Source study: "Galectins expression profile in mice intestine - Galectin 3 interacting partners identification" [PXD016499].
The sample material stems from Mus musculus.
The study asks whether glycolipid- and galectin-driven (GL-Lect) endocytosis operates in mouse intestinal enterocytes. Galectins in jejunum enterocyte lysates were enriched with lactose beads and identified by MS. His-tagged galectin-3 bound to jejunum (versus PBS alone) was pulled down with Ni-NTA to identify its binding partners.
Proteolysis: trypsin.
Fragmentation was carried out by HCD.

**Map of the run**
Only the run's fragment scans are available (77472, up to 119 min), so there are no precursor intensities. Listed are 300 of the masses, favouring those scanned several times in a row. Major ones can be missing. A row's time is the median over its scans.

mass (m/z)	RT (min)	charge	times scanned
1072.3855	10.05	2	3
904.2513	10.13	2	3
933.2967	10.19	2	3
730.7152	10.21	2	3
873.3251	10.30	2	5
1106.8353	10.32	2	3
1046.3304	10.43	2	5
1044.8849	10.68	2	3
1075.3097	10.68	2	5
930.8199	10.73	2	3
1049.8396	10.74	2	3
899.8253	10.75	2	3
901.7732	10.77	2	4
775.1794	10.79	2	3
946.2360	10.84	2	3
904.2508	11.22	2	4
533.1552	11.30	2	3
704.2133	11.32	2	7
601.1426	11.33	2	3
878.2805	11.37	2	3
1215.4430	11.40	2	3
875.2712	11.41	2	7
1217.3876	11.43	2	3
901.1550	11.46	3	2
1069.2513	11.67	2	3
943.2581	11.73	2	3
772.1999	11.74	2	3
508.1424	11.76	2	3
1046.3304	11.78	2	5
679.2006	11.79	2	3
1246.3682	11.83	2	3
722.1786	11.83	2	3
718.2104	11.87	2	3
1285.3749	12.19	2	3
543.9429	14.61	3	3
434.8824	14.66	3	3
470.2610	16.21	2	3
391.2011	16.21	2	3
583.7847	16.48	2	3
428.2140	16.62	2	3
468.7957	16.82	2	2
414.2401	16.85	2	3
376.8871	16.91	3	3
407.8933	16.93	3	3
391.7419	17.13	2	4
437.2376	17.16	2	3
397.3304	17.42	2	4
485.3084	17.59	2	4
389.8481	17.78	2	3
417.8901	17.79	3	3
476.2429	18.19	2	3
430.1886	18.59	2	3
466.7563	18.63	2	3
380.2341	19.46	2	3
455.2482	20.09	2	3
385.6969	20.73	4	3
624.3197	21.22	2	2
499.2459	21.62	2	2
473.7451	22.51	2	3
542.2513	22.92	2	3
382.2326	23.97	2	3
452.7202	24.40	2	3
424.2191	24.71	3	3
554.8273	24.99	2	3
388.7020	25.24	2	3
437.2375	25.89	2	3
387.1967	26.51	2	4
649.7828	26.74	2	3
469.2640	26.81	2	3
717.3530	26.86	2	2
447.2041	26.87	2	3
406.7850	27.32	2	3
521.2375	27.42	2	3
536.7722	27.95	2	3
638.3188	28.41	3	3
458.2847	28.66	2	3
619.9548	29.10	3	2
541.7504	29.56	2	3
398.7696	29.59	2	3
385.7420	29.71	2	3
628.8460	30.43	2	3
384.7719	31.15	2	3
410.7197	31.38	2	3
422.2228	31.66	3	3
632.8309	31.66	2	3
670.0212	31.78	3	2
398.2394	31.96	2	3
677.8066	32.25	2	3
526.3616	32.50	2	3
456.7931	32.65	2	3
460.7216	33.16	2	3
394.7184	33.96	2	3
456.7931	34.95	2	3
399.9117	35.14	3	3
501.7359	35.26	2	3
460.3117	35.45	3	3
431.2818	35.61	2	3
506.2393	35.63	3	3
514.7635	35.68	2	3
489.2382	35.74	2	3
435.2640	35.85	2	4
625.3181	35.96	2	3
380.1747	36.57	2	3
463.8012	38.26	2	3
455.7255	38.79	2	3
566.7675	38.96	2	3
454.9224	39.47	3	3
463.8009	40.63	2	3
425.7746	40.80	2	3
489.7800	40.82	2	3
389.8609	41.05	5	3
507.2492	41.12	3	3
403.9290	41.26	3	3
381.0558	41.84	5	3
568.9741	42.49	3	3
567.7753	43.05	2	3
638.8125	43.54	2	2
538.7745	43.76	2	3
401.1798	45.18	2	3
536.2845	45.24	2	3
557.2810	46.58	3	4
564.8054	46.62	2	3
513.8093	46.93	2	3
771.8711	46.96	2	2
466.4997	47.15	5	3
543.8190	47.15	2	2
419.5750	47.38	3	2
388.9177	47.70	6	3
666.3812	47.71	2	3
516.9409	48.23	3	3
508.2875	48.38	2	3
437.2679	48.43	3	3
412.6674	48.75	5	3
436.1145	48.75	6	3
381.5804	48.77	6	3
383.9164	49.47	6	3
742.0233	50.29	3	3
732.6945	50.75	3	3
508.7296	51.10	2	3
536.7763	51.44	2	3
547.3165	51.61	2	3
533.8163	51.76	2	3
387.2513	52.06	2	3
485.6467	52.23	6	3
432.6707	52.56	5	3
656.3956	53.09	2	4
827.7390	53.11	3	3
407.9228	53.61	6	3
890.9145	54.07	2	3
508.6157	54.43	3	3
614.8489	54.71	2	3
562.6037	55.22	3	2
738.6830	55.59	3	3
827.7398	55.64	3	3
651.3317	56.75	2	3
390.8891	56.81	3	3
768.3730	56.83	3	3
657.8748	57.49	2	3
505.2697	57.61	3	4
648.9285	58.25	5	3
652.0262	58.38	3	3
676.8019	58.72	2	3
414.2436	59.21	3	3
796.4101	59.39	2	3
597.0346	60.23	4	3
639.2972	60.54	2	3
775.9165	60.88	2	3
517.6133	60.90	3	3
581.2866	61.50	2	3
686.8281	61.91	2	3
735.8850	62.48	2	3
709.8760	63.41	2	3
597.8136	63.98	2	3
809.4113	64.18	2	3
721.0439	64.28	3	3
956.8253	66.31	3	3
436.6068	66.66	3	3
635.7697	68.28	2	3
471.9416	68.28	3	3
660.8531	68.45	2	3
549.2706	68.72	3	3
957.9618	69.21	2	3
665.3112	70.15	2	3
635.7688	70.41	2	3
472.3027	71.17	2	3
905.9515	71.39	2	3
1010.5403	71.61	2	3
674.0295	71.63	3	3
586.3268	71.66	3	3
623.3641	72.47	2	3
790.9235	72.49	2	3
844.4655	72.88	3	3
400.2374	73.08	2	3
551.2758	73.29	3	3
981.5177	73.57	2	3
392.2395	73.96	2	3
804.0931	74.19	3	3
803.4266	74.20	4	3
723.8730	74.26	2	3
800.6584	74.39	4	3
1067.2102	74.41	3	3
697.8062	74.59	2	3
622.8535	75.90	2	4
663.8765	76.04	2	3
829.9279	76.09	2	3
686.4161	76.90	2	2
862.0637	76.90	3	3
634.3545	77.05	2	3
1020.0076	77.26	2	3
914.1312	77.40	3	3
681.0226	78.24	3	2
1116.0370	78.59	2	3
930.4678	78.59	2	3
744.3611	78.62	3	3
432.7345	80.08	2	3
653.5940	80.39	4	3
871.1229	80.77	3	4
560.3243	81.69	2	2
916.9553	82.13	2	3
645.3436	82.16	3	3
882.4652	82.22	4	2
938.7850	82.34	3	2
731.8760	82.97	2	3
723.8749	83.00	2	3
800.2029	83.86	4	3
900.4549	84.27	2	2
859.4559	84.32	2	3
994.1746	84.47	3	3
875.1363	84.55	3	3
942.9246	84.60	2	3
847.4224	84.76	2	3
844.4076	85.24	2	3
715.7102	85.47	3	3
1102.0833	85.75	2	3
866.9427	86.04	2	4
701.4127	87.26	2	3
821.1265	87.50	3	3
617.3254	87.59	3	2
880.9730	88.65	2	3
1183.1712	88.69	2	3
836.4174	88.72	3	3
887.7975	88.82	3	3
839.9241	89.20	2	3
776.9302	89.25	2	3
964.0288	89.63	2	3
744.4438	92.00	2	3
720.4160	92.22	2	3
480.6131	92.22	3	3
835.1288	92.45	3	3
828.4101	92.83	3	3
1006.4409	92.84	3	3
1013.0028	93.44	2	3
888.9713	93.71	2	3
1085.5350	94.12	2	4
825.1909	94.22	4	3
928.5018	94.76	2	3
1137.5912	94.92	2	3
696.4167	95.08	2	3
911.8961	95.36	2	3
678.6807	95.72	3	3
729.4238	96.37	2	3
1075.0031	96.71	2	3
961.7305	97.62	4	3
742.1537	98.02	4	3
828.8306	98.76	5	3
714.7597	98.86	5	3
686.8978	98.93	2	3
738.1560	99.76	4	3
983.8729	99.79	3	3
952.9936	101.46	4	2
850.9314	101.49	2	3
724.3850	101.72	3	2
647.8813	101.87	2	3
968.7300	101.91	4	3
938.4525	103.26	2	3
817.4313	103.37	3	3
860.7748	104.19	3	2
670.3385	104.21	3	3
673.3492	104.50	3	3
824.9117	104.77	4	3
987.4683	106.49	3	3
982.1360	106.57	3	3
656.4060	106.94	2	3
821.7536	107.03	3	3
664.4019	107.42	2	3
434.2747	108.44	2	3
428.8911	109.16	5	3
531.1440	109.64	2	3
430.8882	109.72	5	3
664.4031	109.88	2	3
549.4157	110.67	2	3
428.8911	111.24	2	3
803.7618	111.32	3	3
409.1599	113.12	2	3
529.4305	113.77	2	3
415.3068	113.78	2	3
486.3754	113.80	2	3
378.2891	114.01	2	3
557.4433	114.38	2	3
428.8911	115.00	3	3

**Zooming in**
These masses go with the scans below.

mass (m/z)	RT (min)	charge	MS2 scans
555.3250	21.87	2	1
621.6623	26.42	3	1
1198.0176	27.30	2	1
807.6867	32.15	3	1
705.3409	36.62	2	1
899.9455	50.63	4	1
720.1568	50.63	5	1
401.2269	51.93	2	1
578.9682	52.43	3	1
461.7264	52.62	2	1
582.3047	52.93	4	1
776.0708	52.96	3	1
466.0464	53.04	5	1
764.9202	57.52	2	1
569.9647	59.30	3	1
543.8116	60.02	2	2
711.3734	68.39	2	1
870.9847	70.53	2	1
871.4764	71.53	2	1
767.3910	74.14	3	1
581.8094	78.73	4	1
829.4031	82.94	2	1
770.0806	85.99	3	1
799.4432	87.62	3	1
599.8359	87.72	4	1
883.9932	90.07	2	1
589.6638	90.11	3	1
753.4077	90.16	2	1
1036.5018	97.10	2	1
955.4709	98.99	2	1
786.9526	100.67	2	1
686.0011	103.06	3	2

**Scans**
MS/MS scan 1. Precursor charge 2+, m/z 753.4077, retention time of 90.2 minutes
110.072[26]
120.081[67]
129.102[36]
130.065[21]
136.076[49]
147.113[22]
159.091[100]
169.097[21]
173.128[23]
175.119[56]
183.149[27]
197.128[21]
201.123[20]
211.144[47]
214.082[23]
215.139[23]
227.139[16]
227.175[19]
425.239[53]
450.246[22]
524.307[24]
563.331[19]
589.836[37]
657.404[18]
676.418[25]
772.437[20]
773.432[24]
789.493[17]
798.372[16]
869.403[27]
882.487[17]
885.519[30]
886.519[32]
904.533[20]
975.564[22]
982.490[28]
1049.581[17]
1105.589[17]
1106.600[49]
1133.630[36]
Ranking:
  VSWGTADIIIGFAR, probability 0.99
Marked peaks: 120.081 F immonium, 159.091 W immonium, 169.097 b2-H2O, 175.119 y1, 450.246 y4, 563.331 y5, 676.418 y6, 789.493 y7, 886.519 y8-H2O, 904.533 y8, 975.564 y9, 1133.630 y11

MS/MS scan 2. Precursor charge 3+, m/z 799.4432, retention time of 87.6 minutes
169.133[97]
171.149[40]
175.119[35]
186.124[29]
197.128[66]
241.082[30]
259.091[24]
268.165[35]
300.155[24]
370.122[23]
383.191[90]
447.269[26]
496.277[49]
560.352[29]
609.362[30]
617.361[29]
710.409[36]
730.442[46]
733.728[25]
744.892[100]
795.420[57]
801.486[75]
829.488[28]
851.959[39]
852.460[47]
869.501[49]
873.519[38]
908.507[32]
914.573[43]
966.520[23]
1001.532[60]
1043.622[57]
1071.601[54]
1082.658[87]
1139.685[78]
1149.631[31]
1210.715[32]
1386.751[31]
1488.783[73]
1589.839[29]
Ranking:
  VVPVADIITPNQFEAELLSGRK, probability 0.90
Marked peaks: 171.149 a2, 268.165 internal-PVA, 300.155 internal-ADI, 383.191 internal-PVAD, 447.269 y4, 496.277 internal-PVADI, 560.352 y5, 609.362 internal-PVADII, 744.892 y13^2, 795.420 y14^2, 851.959 y15^2, 852.460 y15^2 iso1, 873.519 y8, 908.507 y16^2, 1001.532 y18^2, 1149.631 y10, 1488.783 y13, 1589.839 y14

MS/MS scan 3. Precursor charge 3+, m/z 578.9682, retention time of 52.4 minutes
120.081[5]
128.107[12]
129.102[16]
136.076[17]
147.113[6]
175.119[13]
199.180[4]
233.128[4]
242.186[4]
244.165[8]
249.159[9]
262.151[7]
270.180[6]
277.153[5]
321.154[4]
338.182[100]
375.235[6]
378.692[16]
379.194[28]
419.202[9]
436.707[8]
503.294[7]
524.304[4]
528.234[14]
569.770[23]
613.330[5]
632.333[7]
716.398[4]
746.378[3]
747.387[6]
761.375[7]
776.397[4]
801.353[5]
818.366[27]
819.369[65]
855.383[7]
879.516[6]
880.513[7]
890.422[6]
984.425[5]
Ranking:
  IKLPYTEEEEQLSR, probability 0.99
Marked peaks: 136.076 Y immonium, 175.119 y1, 242.186 b2, 262.151 y2, 375.235 y3, 436.707 y7-H2O^2, 503.294 y4, 632.333 y5, 761.375 y6, 890.422 y7

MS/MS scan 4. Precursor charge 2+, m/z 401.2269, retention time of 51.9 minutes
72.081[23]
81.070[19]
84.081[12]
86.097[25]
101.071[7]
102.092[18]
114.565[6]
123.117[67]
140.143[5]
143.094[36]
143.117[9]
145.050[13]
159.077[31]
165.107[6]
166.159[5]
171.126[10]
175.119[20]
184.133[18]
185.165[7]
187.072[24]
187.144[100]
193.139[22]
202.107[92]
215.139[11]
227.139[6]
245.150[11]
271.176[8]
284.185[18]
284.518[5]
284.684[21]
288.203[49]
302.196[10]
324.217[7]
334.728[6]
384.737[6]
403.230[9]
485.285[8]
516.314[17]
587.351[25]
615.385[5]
Ranking:
  DAVLDLR, probability 0.99
Marked peaks: 72.081 V immonium, 86.097 L/I immonium, 159.077 a2, 175.119 y1, 187.072 b2, 271.176 y2-NH3, 288.203 y2, 403.230 y3, 516.314 y4, 615.385 y5

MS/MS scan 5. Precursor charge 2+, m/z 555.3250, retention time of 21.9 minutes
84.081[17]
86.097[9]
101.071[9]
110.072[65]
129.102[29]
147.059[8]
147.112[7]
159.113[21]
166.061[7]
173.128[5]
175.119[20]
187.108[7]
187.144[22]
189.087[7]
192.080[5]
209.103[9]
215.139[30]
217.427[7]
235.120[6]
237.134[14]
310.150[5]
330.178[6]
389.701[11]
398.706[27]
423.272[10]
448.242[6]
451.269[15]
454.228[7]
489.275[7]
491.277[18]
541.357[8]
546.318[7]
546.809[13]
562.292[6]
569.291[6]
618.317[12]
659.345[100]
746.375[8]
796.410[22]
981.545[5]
Ranking:
  KPVEDLRPR, probability 0.90
Marked peaks: 84.081 K-NH3 immonium, 86.097 L/I immonium, 175.119 y1, 491.277 y8^2, 541.357 y4, 546.318 parent-H2O^2, 546.809 parent-NH3^2, 569.291 b5, 981.545 y8

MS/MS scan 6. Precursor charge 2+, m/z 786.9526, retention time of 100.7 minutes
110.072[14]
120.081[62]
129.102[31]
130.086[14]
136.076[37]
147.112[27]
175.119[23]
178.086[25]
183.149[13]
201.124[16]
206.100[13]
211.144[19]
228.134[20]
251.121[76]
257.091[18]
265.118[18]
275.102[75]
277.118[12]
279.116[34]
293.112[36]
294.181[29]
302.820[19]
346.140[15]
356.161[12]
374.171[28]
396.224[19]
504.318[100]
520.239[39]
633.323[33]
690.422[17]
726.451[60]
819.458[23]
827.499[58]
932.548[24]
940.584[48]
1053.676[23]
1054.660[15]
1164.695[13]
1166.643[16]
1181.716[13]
Ranking:
  [+42.0106]-YSVQLLTPANLLAK, probability 0.85
  another sequence or form, probability 0.15
Marked peaks: 129.102 y1-H2O, 130.086 y1-NH3, 136.076 Y immonium, 147.112 y1, 178.086 a1, 201.124 y2-NH3, 228.134 internal-VQ, 265.118 a2, 275.102 b2-H2O, 293.112 b2, 374.171 b3-H2O, 396.224 internal-PANL, 520.239 b4, 633.323 b5, 726.451 y7, 827.499 y8, 940.584 y9, 1053.676 y10, 1164.695 y11-NH3, 1181.716 y11

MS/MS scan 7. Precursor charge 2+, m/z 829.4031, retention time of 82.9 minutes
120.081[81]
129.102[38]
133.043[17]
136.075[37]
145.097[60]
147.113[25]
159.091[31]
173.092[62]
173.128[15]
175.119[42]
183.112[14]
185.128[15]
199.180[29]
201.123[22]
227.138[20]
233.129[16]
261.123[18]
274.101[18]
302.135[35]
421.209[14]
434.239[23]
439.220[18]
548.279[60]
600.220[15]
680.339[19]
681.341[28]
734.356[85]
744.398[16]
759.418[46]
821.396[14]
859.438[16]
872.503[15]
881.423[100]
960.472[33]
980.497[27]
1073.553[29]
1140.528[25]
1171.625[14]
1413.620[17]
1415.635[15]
Ranking:
  [+26.0157]-QGDTGDWIGTFLGHK, probability 0.35
  another sequence or form, probability 0.65
Marked peaks: 120.081 F immonium, 129.102 y1-H2O, 147.113 y1, 159.091 W immonium, 600.220 b6, 759.418 y7, 872.503 y8

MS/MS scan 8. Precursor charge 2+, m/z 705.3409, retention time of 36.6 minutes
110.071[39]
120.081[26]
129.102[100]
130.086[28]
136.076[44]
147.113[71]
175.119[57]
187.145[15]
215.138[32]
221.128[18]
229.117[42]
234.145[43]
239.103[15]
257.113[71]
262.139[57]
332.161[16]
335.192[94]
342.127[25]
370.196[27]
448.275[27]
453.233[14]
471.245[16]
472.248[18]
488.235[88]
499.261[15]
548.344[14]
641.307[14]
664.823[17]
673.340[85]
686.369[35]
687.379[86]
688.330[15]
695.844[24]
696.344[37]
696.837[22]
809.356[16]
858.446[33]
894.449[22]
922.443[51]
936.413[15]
Ranking:
  QRVDM[+15.9949]YLPEDK, probability 0.99
Marked peaks: 129.102 y1-H2O, 130.086 y1-NH3, 136.076 Y immonium, 147.113 y1, 262.139 y2, 342.127 internal-PED, 488.235 y4, 499.261 b4, 641.307 y10^2, 673.340 parent-CH4SO^2, 809.356 b6, 858.446 b7-CH4SO, 894.449 a7, 922.443 b7

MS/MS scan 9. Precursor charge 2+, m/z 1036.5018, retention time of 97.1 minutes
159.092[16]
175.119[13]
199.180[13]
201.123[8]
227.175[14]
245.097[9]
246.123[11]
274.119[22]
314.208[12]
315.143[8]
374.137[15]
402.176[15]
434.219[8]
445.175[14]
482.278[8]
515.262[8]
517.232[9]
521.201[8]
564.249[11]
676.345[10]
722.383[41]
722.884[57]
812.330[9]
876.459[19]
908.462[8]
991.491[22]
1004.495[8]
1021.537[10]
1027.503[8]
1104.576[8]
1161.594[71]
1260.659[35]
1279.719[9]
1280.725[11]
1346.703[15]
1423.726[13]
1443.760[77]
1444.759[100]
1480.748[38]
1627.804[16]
Ranking:
  APM[+15.9949]EFGYVGIDSILEQMR, probability 0.90
Marked peaks: 175.119 y1, 314.208 internal-SIL, 374.137 internal-PM[+15.9949]E, 434.219 y3, 445.175 b4, 676.345 y5, 812.330 b7, 876.459 y7, 991.491 y8, 1004.495 parent-CH4SO^2, 1027.503 parent-H2O^2, 1104.576 y9, 1161.594 y10, 1260.659 y11, 1423.726 y12, 1480.748 y13, 1627.804 y14

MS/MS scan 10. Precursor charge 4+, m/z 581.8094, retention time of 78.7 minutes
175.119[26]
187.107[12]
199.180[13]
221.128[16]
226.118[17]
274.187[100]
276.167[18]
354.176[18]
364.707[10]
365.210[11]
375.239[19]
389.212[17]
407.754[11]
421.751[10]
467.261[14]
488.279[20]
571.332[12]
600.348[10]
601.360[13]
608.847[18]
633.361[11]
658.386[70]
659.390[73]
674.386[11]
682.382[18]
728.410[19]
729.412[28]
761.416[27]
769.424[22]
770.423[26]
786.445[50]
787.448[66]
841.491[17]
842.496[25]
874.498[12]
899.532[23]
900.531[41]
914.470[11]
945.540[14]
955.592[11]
Ranking:
  SVLIM[+15.9949]DGASAFGTIAIQLAHHR, probability 0.90
Marked peaks: 175.119 y1, 187.107 b2, 571.332 y10-H2O^2, 608.847 y11^2, 633.361 y5, 682.382 y12^2, 761.416 y6, 874.498 y7, 945.540 y8
Likely co-fragmented peptide: FKVPQQILQGLVDVR, charge 3, m/z 580.68; its peaks: 274.187 y2, 375.239 b3, 389.212 y3, 488.279 y4, 600.348 b5, 658.386 y6, 728.410 b6, 786.445 y7, 841.491 b7, 899.532 y8

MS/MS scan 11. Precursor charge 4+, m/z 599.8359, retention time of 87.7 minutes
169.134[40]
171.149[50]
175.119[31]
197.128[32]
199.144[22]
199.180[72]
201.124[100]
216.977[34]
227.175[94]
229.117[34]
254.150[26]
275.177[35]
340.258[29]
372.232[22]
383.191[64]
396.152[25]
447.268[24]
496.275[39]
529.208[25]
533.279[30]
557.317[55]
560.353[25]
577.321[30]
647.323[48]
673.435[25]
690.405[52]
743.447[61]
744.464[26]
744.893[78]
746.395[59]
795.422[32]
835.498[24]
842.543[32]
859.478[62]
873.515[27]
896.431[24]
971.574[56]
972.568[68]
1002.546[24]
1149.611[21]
The same neutral mass as scan 2, at another charge and at about the same time. The peaks in common include that scan's y4, y5, y8, y13^2 and y14^2.
Ranking:
  VVPVADIITPNQFEAELLSGRK, probability 0.90
Marked peaks: 171.149 a2, 199.144 b2, 447.268 y4, 560.353 y5, 673.435 y6, 744.893 y13^2, 795.422 y14^2, 873.515 y8, 1002.546 y9

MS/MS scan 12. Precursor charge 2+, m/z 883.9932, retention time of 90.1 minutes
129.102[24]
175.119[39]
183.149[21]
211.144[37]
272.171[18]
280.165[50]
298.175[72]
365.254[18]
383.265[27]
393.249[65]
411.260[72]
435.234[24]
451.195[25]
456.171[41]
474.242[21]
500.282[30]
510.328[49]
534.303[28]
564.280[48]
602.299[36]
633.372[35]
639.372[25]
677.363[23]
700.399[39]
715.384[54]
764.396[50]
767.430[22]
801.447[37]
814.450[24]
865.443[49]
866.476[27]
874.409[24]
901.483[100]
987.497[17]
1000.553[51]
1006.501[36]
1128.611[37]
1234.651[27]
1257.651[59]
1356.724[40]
Ranking:
  [+26.0157]-LASIVEQVSVLQNQGR, probability 0.90
Marked peaks: 175.119 y1, 183.149 a2, 211.144 b2, 280.165 b3-H2O, 298.175 b3, 383.265 a4, 393.249 b4-H2O, 411.260 b4, 474.242 y4, 510.328 b5, 602.299 y5, 639.372 b6, 715.384 y6, 767.430 b7, 814.450 y7, 901.483 y8, 1000.553 y9, 1128.611 y10, 1257.651 y11, 1356.724 y12

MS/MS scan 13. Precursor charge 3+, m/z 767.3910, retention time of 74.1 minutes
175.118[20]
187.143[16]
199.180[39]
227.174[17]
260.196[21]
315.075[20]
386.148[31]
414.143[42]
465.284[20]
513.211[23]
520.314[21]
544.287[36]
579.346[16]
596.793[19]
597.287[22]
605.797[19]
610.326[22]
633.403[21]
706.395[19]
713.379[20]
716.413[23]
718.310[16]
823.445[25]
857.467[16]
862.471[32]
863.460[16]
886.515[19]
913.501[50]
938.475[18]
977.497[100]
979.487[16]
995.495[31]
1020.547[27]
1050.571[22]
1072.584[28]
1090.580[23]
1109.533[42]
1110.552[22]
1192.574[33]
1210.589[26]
Ranking: unidentified

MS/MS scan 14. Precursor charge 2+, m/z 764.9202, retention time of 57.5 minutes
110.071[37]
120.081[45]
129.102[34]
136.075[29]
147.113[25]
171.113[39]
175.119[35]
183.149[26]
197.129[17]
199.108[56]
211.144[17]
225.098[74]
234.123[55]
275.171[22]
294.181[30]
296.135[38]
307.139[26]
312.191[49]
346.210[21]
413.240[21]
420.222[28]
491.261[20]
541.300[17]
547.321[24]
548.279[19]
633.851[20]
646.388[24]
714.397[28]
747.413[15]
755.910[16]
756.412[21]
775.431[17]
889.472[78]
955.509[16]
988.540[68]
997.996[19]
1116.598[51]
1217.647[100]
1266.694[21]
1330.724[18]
Ranking:
  TPITQVNEVTGTLR, probability 0.99
Marked peaks: 171.113 a2, 175.119 y1, 183.149 internal-PI-CO, 199.108 b2, 211.144 internal-PI, 294.181 b3-H2O, 312.191 b3, 413.240 b4, 541.300 b5, 547.321 y5, 646.388 y6, 714.397 y13^2, 755.910 parent-H2O^2, 756.412 parent-NH3^2, 775.431 y7, 889.472 y8, 988.540 y9, 1116.598 y10, 1217.647 y11, 1330.724 y12

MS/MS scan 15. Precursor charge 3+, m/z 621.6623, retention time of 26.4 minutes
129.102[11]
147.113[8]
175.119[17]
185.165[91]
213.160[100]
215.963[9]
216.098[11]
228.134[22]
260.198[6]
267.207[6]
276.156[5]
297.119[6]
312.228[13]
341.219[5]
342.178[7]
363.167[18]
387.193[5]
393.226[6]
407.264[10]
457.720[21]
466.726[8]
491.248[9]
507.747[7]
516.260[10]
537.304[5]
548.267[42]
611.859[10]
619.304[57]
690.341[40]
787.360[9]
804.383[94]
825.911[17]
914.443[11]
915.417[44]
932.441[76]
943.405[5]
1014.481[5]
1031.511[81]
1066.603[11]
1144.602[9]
Ranking:
  VISTAHSLEDKQHLER, probability 0.60
  another sequence or form, probability 0.40
Marked peaks: 175.119 y1, 185.165 a2, 213.160 b2, 619.304 y10-NH3^2, 825.911 y14^2
Likely co-fragmented peptide: VLVQNAAGSQEK, charge 2, m/z 622.34; its peaks: 147.113 y1, 276.156 y2, 312.228 b3, 491.248 y4, 548.267 y5, 690.341 y7, 804.383 y8, 932.441 y9, 1031.511 y10, 1144.602 y11

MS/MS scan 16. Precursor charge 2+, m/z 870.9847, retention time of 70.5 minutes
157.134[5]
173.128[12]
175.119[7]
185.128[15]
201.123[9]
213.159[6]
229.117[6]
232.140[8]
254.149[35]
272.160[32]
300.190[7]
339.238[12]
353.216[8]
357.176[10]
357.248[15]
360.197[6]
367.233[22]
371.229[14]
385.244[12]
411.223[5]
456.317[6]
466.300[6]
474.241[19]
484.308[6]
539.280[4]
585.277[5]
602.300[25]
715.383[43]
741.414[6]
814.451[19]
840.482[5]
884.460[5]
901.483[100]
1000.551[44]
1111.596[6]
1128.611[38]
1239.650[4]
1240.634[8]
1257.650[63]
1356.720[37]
Against scan 12, this peptide measures about 26.02 Da lighter. The peaks in common include that scan's y5, y6, y7, y8, y9, y10, y11 and y12. Shifted by that mass: scan 12's b2 to 185.128, b3 to 272.160, b4 to 385.244, b5 to 484.308, b7 to 741.414.
Ranking:
  LASIVEQVSVLQNQGR, probability 0.99
Marked peaks: 157.134 a2, 173.128 internal-SI-CO, 175.119 y1, 185.128 b2, 201.123 internal-SI, 213.159 internal-IV, 229.117 internal-VE, 232.140 y2, 254.149 b3-H2O, 272.160 b3, 300.190 internal-SIV, 357.176 internal-VEQ, 357.248 a4, 360.197 y3, 367.233 b4-H2O, 371.229 internal-ASIV, 385.244 b4, 456.317 a5, 466.300 b5-H2O, 474.241 y4, 484.308 b5, 585.277 y5-NH3, 602.300 y5, 715.383 y6, 741.414 b7, 814.451 y7, 840.482 b8, 884.460 y8-NH3, 901.483 y8, 1000.551 y9, 1128.611 y10, 1239.650 y11-H2O, 1240.634 y11-NH3, 1257.650 y11, 1356.720 y12

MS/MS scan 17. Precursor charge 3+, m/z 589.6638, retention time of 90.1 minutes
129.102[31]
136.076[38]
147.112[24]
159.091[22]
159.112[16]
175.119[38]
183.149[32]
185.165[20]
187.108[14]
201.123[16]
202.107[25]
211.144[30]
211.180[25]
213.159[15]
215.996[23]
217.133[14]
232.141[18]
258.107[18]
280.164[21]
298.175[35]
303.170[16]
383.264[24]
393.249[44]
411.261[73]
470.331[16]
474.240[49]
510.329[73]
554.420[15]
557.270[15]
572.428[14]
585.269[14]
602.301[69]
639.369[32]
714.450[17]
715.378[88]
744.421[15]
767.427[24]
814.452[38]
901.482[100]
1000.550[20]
Same neutral mass as scan 12, in a different charge state and at about the same time. Shared peaks include that scan's b7, y1, y4, y5, y6, y7, y8 and y9.
Ranking:
  [+26.0157]-LASIVEQVSVLQNQGR, probability 0.90
Marked peaks: 159.112 internal-VS-CO, 175.119 y1, 183.149 a2, 185.165 internal-IV-CO, 187.108 internal-VS, 201.123 internal-SI, 211.144 b2, 213.159 internal-IV, 232.141 y2, 258.107 internal-EQ, 280.164 b3-H2O, 298.175 b3, 383.264 a4, 393.249 b4-H2O, 411.261 b4, 474.240 y4, 510.329 b5, 585.269 y5-NH3, 602.301 y5, 639.369 b6, 715.378 y6, 767.427 b7, 814.452 y7, 901.482 y8, 1000.550 y9

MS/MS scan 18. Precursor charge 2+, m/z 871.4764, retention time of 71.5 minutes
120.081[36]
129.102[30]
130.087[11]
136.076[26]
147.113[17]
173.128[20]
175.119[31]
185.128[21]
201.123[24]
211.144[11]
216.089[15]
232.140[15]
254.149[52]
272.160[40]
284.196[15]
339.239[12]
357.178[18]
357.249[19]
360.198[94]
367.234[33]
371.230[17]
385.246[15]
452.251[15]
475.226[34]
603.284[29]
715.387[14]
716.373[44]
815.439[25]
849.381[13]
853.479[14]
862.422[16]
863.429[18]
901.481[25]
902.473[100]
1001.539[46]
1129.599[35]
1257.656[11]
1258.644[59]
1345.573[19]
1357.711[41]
Compared with scan 16, the neutral mass is about 0.98 Da heavier. The peaks in common include scan 16's b2, b3, b4, y1, y2 and y3. Shifted by that mass: that scan's y4 to 475.226, y5 to 603.284, y6 to 716.373, y7 to 815.439, y8 to 902.473.
Ranking:
  LASIVEQVSVLQN[+0.9840]QGR, probability 0.98
Marked peaks: 173.128 internal-SI-CO, 175.119 y1, 185.128 b2, 201.123 internal-SI, 232.140 y2, 254.149 b3-H2O, 272.160 b3, 357.178 internal-VEQ, 357.249 a4, 360.198 y3, 367.234 b4-H2O, 371.230 internal-ASIV, 385.246 b4, 475.226 y4, 603.284 y5, 716.373 y6, 815.439 y7, 902.473 y8, 1001.539 y9, 1129.599 y10, 1258.644 y11, 1357.711 y12

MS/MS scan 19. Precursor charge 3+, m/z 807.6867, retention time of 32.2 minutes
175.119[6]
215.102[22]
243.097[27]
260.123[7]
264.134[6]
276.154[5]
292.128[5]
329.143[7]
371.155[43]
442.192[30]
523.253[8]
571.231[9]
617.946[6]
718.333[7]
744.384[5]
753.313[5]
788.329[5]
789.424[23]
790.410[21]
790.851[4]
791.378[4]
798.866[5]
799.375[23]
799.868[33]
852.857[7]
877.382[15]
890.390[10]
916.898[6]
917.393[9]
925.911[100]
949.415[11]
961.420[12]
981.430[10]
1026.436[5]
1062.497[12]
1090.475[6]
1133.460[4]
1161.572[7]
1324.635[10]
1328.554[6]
Ranking:
  [+26.0157]-SEQAEPPAAADTHEAGDQNEAEK, probability 0.85
  another sequence or form, probability 0.15
Marked peaks: 215.102 a2, 243.097 b2, 276.154 y2, 329.143 internal-EQA, 371.155 b3, 442.192 b4, 523.253 internal-PPAAAD, 571.231 b5, 718.333 y6, 877.382 y17^2, 890.390 y8, 916.898 y18-H2O^2, 917.393 y18-NH3^2, 925.911 y18^2, 961.420 y9, 981.430 y19-H2O^2, 1090.475 y10, 1328.554 y12

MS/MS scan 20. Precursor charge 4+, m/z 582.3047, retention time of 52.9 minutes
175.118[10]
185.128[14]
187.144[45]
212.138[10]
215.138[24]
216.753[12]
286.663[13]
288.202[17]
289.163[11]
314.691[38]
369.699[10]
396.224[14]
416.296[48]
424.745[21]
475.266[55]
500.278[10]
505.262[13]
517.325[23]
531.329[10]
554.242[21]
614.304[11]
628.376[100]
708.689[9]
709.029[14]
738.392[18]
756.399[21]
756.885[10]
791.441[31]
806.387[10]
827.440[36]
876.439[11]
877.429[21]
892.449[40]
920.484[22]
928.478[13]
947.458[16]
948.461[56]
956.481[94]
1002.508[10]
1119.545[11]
Ranking:
  ALETKPSSPYLHFQIGLC[+57.0215]HK, probability 0.90
Marked peaks: 185.128 b2, 614.304 y5, 756.885 y12^2, 876.439 b16-H2O^2, 892.449 y15^2, 956.481 y16^2, 1002.508 y8, 1119.545 y19-NH3^2

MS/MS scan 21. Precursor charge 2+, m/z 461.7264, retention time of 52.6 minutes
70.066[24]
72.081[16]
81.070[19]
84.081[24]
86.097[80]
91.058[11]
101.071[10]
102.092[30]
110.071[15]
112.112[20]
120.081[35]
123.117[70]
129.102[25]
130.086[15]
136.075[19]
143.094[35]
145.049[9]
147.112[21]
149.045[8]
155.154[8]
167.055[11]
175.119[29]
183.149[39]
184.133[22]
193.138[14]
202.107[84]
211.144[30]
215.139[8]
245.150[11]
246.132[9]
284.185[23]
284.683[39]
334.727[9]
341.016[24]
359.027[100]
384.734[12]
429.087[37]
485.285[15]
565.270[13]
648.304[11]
Ranking:
  [+42.0106]-IAMGAFDR, probability 0.25
  another sequence or form, probability 0.75
Marked peaks: 86.097 L/I immonium, 120.081 F immonium, 175.119 y1, 565.270 y5

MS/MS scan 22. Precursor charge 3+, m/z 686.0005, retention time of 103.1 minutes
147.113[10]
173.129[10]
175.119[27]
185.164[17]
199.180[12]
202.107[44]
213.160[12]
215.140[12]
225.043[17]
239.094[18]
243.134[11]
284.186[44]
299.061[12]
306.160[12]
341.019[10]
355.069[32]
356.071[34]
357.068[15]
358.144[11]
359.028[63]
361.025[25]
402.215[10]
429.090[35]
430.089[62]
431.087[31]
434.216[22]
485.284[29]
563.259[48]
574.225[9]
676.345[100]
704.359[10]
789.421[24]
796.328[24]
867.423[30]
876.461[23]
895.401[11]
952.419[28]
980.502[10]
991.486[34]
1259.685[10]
Compared with scan 9, the neutral mass is about 16.01 Da lighter. The peaks in common include scan 9's y1, y3, y5, y7 and y8. Moved by the same mass: scan 9's b7 to 796.328.
Ranking:
  APMEFGYVGIDSILEQMR, probability 0.99
Marked peaks: 175.119 y1, 306.160 y2, 358.144 internal-PME, 434.216 y3, 563.259 y4, 676.345 y5, 789.421 y6, 796.328 b7, 876.461 y7, 895.401 b8, 952.419 b9, 991.486 y8

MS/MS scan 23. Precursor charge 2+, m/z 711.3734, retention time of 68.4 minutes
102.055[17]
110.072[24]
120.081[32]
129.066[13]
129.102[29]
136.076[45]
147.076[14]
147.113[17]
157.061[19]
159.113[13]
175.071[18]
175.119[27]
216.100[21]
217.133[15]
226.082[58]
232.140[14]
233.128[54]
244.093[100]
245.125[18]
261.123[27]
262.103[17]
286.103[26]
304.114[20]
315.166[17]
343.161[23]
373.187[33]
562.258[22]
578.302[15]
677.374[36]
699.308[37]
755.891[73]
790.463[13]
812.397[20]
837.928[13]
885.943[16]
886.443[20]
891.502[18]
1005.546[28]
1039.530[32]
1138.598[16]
Ranking:
  SSELNTIVQQFR, probability 0.99
Marked peaks: 102.055 E immonium, 120.081 F immonium, 147.076 a2, 157.061 b2-H2O, 175.071 b2, 175.119 y1, 286.103 b3-H2O, 304.114 b3, 578.302 y4, 677.374 y5, 790.463 y6, 891.502 y7, 1005.546 y8
Likely co-fragmented peptide: SSSVPYPFQVNLLHNSEGR, charge 3, m/z 711.02; its peaks: 232.140 y2, 262.103 b3, 562.258 y5, 812.397 y7, 1039.530 y9, 1138.598 y10

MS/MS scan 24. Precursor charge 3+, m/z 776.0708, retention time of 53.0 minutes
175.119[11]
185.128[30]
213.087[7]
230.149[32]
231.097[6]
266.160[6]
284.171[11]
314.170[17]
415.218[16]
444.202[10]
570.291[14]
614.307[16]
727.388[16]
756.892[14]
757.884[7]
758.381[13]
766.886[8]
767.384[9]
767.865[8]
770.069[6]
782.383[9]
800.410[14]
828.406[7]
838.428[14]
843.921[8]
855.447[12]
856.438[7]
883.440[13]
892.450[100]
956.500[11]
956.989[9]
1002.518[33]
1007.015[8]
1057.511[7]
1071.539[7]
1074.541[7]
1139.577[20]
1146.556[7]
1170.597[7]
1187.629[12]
The same neutral mass as scan 20, at another charge and at about the same time. The peaks in common include that scan's b2, y5, y8, y12^2, y15^2 and y16^2.
Ranking:
  ALETKPSSPYLHFQIGLC[+57.0215]HK, probability 0.99
Marked peaks: 185.128 b2, 213.087 internal-ET-H2O, 230.149 internal-TK, 231.097 internal-ET, 266.160 y2-H2O, 284.171 y2, 314.170 b3, 415.218 b4, 444.202 y3, 570.291 y9^2, 614.307 y5, 756.892 y12^2, 770.069 parent-H2O^3, 800.410 b14^2, 838.428 y7-NH3, 843.921 y14^2, 855.447 y7, 883.440 y15-H2O^2, 892.450 y15^2, 956.500 y16^2, 1002.518 y8, 1007.015 y17^2, 1057.511 b10-NH3, 1071.539 y18^2, 1074.541 b10, 1139.577 y9, 1170.597 b11-NH3, 1187.629 b11

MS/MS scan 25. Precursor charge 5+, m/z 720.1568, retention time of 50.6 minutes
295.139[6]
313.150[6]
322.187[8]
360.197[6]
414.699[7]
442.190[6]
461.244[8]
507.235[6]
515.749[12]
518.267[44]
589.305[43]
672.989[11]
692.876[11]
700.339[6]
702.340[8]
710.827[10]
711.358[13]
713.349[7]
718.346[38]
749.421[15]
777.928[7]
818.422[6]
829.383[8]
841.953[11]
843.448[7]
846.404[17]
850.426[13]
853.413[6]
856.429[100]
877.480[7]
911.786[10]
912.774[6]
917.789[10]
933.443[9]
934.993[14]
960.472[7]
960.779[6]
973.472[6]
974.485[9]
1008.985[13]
Ranking:
  FRPQTISRPLMGLGQADKDEGPGDPSQEAGTQGR, probability 0.90
Marked peaks: 295.139 internal-PSQ-H2O, 313.150 internal-PSQ, 360.197 y3, 414.699 y8-H2O^2, 442.190 internal-PSQE, 461.244 y4, 507.235 y10-NH3^2, 515.749 y10^2, 518.267 y5, 589.305 y6, 692.876 b12^2, 700.339 y7-H2O, 718.346 y7, 749.421 b13^2, 777.928 b14^2, 829.383 y8-NH3, 841.953 b15^2, 846.404 y8, 856.429 b24^3, 877.480 b16^2, 917.789 b26^3, 933.443 y9, 934.993 b17^2, 960.472 b27^3

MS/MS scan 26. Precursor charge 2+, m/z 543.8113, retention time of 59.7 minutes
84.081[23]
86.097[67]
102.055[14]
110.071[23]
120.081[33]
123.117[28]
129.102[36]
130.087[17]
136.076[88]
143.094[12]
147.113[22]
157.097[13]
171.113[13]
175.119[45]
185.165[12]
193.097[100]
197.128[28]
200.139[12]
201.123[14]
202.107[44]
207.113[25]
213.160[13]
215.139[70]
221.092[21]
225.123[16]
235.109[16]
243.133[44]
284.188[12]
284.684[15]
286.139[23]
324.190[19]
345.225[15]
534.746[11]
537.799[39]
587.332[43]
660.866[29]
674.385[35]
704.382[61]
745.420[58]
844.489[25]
Ranking:
  ELVAESLGIR, probability 0.99
Marked peaks: 86.097 L/I immonium, 102.055 a1, 175.119 y1, 215.139 a2, 225.123 b2-H2O, 243.133 b2, 324.190 b3-H2O, 345.225 y3, 674.385 y6, 745.420 y7, 844.489 y8

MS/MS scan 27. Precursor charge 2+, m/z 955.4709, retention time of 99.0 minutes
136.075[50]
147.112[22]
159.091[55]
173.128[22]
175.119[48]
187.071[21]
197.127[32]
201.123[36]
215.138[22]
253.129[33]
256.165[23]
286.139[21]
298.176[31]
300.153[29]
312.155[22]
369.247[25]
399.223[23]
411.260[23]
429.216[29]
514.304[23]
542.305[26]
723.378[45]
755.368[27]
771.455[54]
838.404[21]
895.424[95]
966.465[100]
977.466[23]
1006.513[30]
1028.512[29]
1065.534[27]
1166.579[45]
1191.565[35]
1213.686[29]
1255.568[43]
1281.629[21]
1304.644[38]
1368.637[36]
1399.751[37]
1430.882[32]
Ranking:
  MPSLIIYDIM[+15.9949]NELEGR, probability 0.90
Marked peaks: 136.075 Y immonium, 175.119 y1, 429.216 b4, 514.304 a5, 542.305 b5, 977.466 y8, 1191.565 y10-CH4SO, 1255.568 y10, 1304.644 y11-CH4SO, 1368.637 y11

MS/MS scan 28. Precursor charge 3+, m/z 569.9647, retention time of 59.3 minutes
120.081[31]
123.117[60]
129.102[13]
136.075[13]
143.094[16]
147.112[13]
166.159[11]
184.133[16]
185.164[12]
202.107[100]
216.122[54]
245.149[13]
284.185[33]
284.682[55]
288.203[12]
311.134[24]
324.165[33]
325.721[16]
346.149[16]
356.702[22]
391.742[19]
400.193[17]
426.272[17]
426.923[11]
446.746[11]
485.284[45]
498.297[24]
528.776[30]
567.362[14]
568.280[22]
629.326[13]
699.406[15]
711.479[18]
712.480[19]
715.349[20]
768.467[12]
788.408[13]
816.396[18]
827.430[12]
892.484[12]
Ranking:
  RDQPAFTPSGILTPHA, probability 0.75
  another sequence or form, probability 0.25
Marked peaks: 120.081 F immonium, 324.165 y3, 400.193 b3, 446.746 y9^2, 568.280 b5, 715.349 b6, 816.396 b7, 892.484 y9

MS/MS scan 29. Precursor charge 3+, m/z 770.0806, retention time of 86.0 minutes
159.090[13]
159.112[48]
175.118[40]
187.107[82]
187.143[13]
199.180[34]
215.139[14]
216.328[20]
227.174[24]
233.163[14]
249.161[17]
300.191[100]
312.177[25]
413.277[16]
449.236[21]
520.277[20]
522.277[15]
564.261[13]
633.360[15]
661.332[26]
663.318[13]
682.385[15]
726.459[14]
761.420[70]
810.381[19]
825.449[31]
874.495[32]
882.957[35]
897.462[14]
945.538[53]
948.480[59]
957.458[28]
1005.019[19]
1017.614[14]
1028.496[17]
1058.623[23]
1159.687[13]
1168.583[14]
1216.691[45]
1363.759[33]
Compared with scan 10, the neutral mass is about 15.99 Da lighter. Recurring here: that scan's b2, y1, y5, y6, y7, y8 and y12^2.
Ranking:
  SVLIMDGASAFGTIAIQLAHHR, probability 0.99
Marked peaks: 159.112 a2, 175.118 y1, 187.107 b2, 187.143 internal-TI-CO, 199.180 internal-LI-CO, 215.139 internal-TI, 227.174 internal-LI, 300.191 b3, 312.177 y2, 413.277 b4, 449.236 y3, 520.277 y4, 633.360 y5, 682.385 y12^2, 761.420 y6, 825.449 y16^2, 874.495 y7, 882.957 y17^2, 945.538 y8, 948.480 y18^2, 1005.019 y19^2, 1058.623 y9, 1159.687 y10, 1216.691 y11, 1363.759 y12

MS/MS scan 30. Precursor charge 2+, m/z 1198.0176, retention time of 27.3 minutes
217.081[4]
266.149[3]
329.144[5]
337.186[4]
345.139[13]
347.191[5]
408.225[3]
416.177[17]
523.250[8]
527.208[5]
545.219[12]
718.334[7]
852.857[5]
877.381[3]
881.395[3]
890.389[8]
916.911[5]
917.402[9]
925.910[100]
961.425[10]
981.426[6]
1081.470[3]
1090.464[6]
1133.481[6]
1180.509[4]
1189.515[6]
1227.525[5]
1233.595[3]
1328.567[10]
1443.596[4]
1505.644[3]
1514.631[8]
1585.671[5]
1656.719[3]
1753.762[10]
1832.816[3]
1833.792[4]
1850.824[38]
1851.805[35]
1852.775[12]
Against scan 19, this peptide measures about 26.02 Da lighter. Shared peaks include scan 19's y6, y8, y9, y10, y12, y17^2 and y18^2. Shifted by that mass: scan 19's b2 to 217.081, b3 to 345.139, b4 to 416.177, b5 to 545.219.
Ranking:
  SEQAEPPAAADTHEAGDQNEAEK, probability 0.99
Marked peaks: 217.081 b2, 266.149 internal-PPA, 329.144 internal-EQA, 337.186 internal-PPAA, 345.139 b3, 347.191 y3, 408.225 internal-PPAAA, 416.177 b4, 523.250 internal-PPAAAD, 527.208 b5-H2O, 545.219 b5, 718.334 y6, 877.381 y17^2, 881.395 b9, 890.389 y8, 916.911 y18-H2O^2, 917.402 y18-NH3^2, 925.910 y18^2, 961.425 y9, 981.426 y19-H2O^2, 1081.470 y21-NH3^2, 1090.464 y10, 1189.515 parent-NH3^2, 1227.525 y11, 1328.567 y12, 1443.596 y13, 1505.644 b15, 1514.631 y14, 1585.671 y15, 1656.719 y16, 1753.762 y17, 1832.816 y18-H2O, 1833.792 y18-NH3, 1850.824 y18

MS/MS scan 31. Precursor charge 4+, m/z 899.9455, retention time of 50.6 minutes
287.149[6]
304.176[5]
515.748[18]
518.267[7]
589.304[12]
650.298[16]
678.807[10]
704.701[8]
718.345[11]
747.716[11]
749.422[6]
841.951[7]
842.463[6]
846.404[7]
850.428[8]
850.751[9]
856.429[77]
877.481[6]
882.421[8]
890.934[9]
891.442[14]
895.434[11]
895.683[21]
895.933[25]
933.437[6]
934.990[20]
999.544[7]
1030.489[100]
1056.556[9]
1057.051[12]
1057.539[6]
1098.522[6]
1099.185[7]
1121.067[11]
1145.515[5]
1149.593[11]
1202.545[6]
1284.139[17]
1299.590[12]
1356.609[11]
The same neutral mass as scan 25, in a different charge state and at about the same time. The peaks in common include scan 25's b17^2, b24^3, y5, y6, y7, y8, y9 and y10^2.
Ranking:
  FRPQTISRPLMGLGQADKDEGPGDPSQEAGTQGR, probability 0.90
Marked peaks: 287.149 b2-NH3, 304.176 b2, 515.748 y10^2, 518.267 y5, 589.304 y6, 650.298 y13^2, 678.807 y14^2, 704.701 b19^3, 718.345 y7, 747.716 b20^3, 749.422 b13^2, 841.951 b15^2, 846.404 y8, 856.429 b24^3, 877.481 b16^2, 895.434 parent-H2O^4, 895.683 parent-NH3^4, 895.933 parent-NH3^4 iso1, 933.437 y9, 934.990 b17^2, 1030.489 y10, 1056.556 b19^2, 1057.051 b19^2 iso1, 1098.522 y32^3, 1121.067 b20^2, 1145.515 y11, 1149.593 b21^2, 1202.545 y12, 1284.139 b24^2, 1299.590 y13, 1356.609 y14

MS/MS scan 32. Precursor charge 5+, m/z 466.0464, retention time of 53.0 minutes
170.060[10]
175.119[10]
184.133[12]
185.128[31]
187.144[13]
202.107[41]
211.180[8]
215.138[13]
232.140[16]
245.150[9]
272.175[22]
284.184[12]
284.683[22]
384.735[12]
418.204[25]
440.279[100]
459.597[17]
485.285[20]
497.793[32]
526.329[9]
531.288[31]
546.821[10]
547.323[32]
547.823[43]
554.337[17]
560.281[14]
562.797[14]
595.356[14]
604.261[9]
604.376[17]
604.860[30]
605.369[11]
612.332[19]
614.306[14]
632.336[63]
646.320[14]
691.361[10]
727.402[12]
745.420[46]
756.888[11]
Same neutral mass as scan 24, at another charge and at about the same time. Recurring here: that scan's b2, y5 and y12^2.
Ranking:
  ALETKPSSPYLHFQIGLC[+57.0215]HK, probability 0.60
  another sequence or form, probability 0.40
Marked peaks: 185.128 b2, 614.306 y5, 727.402 b7, 756.888 y12^2

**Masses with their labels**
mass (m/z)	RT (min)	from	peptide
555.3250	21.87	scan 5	KPVEDLRPR
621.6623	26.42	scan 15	VISTAHSLEDKQHLER (uncertain)
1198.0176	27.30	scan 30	SEQAEPPAAADTHEAGDQNEAEK
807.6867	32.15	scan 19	[+26.0157]-SEQAEPPAAADTHEAGDQNEAEK
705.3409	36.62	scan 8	QRVDM[+15.9949]YLPEDK
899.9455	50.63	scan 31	FRPQTISRPLMGLGQADKDEGPGDPSQEAGTQGR
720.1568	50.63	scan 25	FRPQTISRPLMGLGQADKDEGPGDPSQEAGTQGR
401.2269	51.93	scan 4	DAVLDLR
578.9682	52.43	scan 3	IKLPYTEEEEQLSR
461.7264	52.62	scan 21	[+42.0106]-IAMGAFDR (only a guess)
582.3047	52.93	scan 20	ALETKPSSPYLHFQIGLC[+57.0215]HK
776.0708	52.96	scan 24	ALETKPSSPYLHFQIGLC[+57.0215]HK
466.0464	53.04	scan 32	ALETKPSSPYLHFQIGLC[+57.0215]HK (uncertain)
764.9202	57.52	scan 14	TPITQVNEVTGTLR
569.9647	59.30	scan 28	RDQPAFTPSGILTPHA (uncertain)
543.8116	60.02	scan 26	ELVAESLGIR
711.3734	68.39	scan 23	SSELNTIVQQFR
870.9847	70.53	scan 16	LASIVEQVSVLQNQGR
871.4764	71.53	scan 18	LASIVEQVSVLQN[+0.9840]QGR
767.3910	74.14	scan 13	not assigned
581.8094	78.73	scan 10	SVLIM[+15.9949]DGASAFGTIAIQLAHHR
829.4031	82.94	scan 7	[+26.0157]-QGDTGDWIGTFLGHK (only a guess)
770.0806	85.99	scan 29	SVLIMDGASAFGTIAIQLAHHR
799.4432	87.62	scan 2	VVPVADIITPNQFEAELLSGRK
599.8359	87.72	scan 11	VVPVADIITPNQFEAELLSGRK
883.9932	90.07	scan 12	[+26.0157]-LASIVEQVSVLQNQGR
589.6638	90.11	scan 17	[+26.0157]-LASIVEQVSVLQNQGR
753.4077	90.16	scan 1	VSWGTADIIIGFAR
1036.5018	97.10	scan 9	APM[+15.9949]EFGYVGIDSILEQMR
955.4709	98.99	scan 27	MPSLIIYDIM[+15.9949]NELEGR
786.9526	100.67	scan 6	[+42.0106]-YSVQLLTPANLLAK
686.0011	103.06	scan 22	APMEFGYVGIDSILEQMR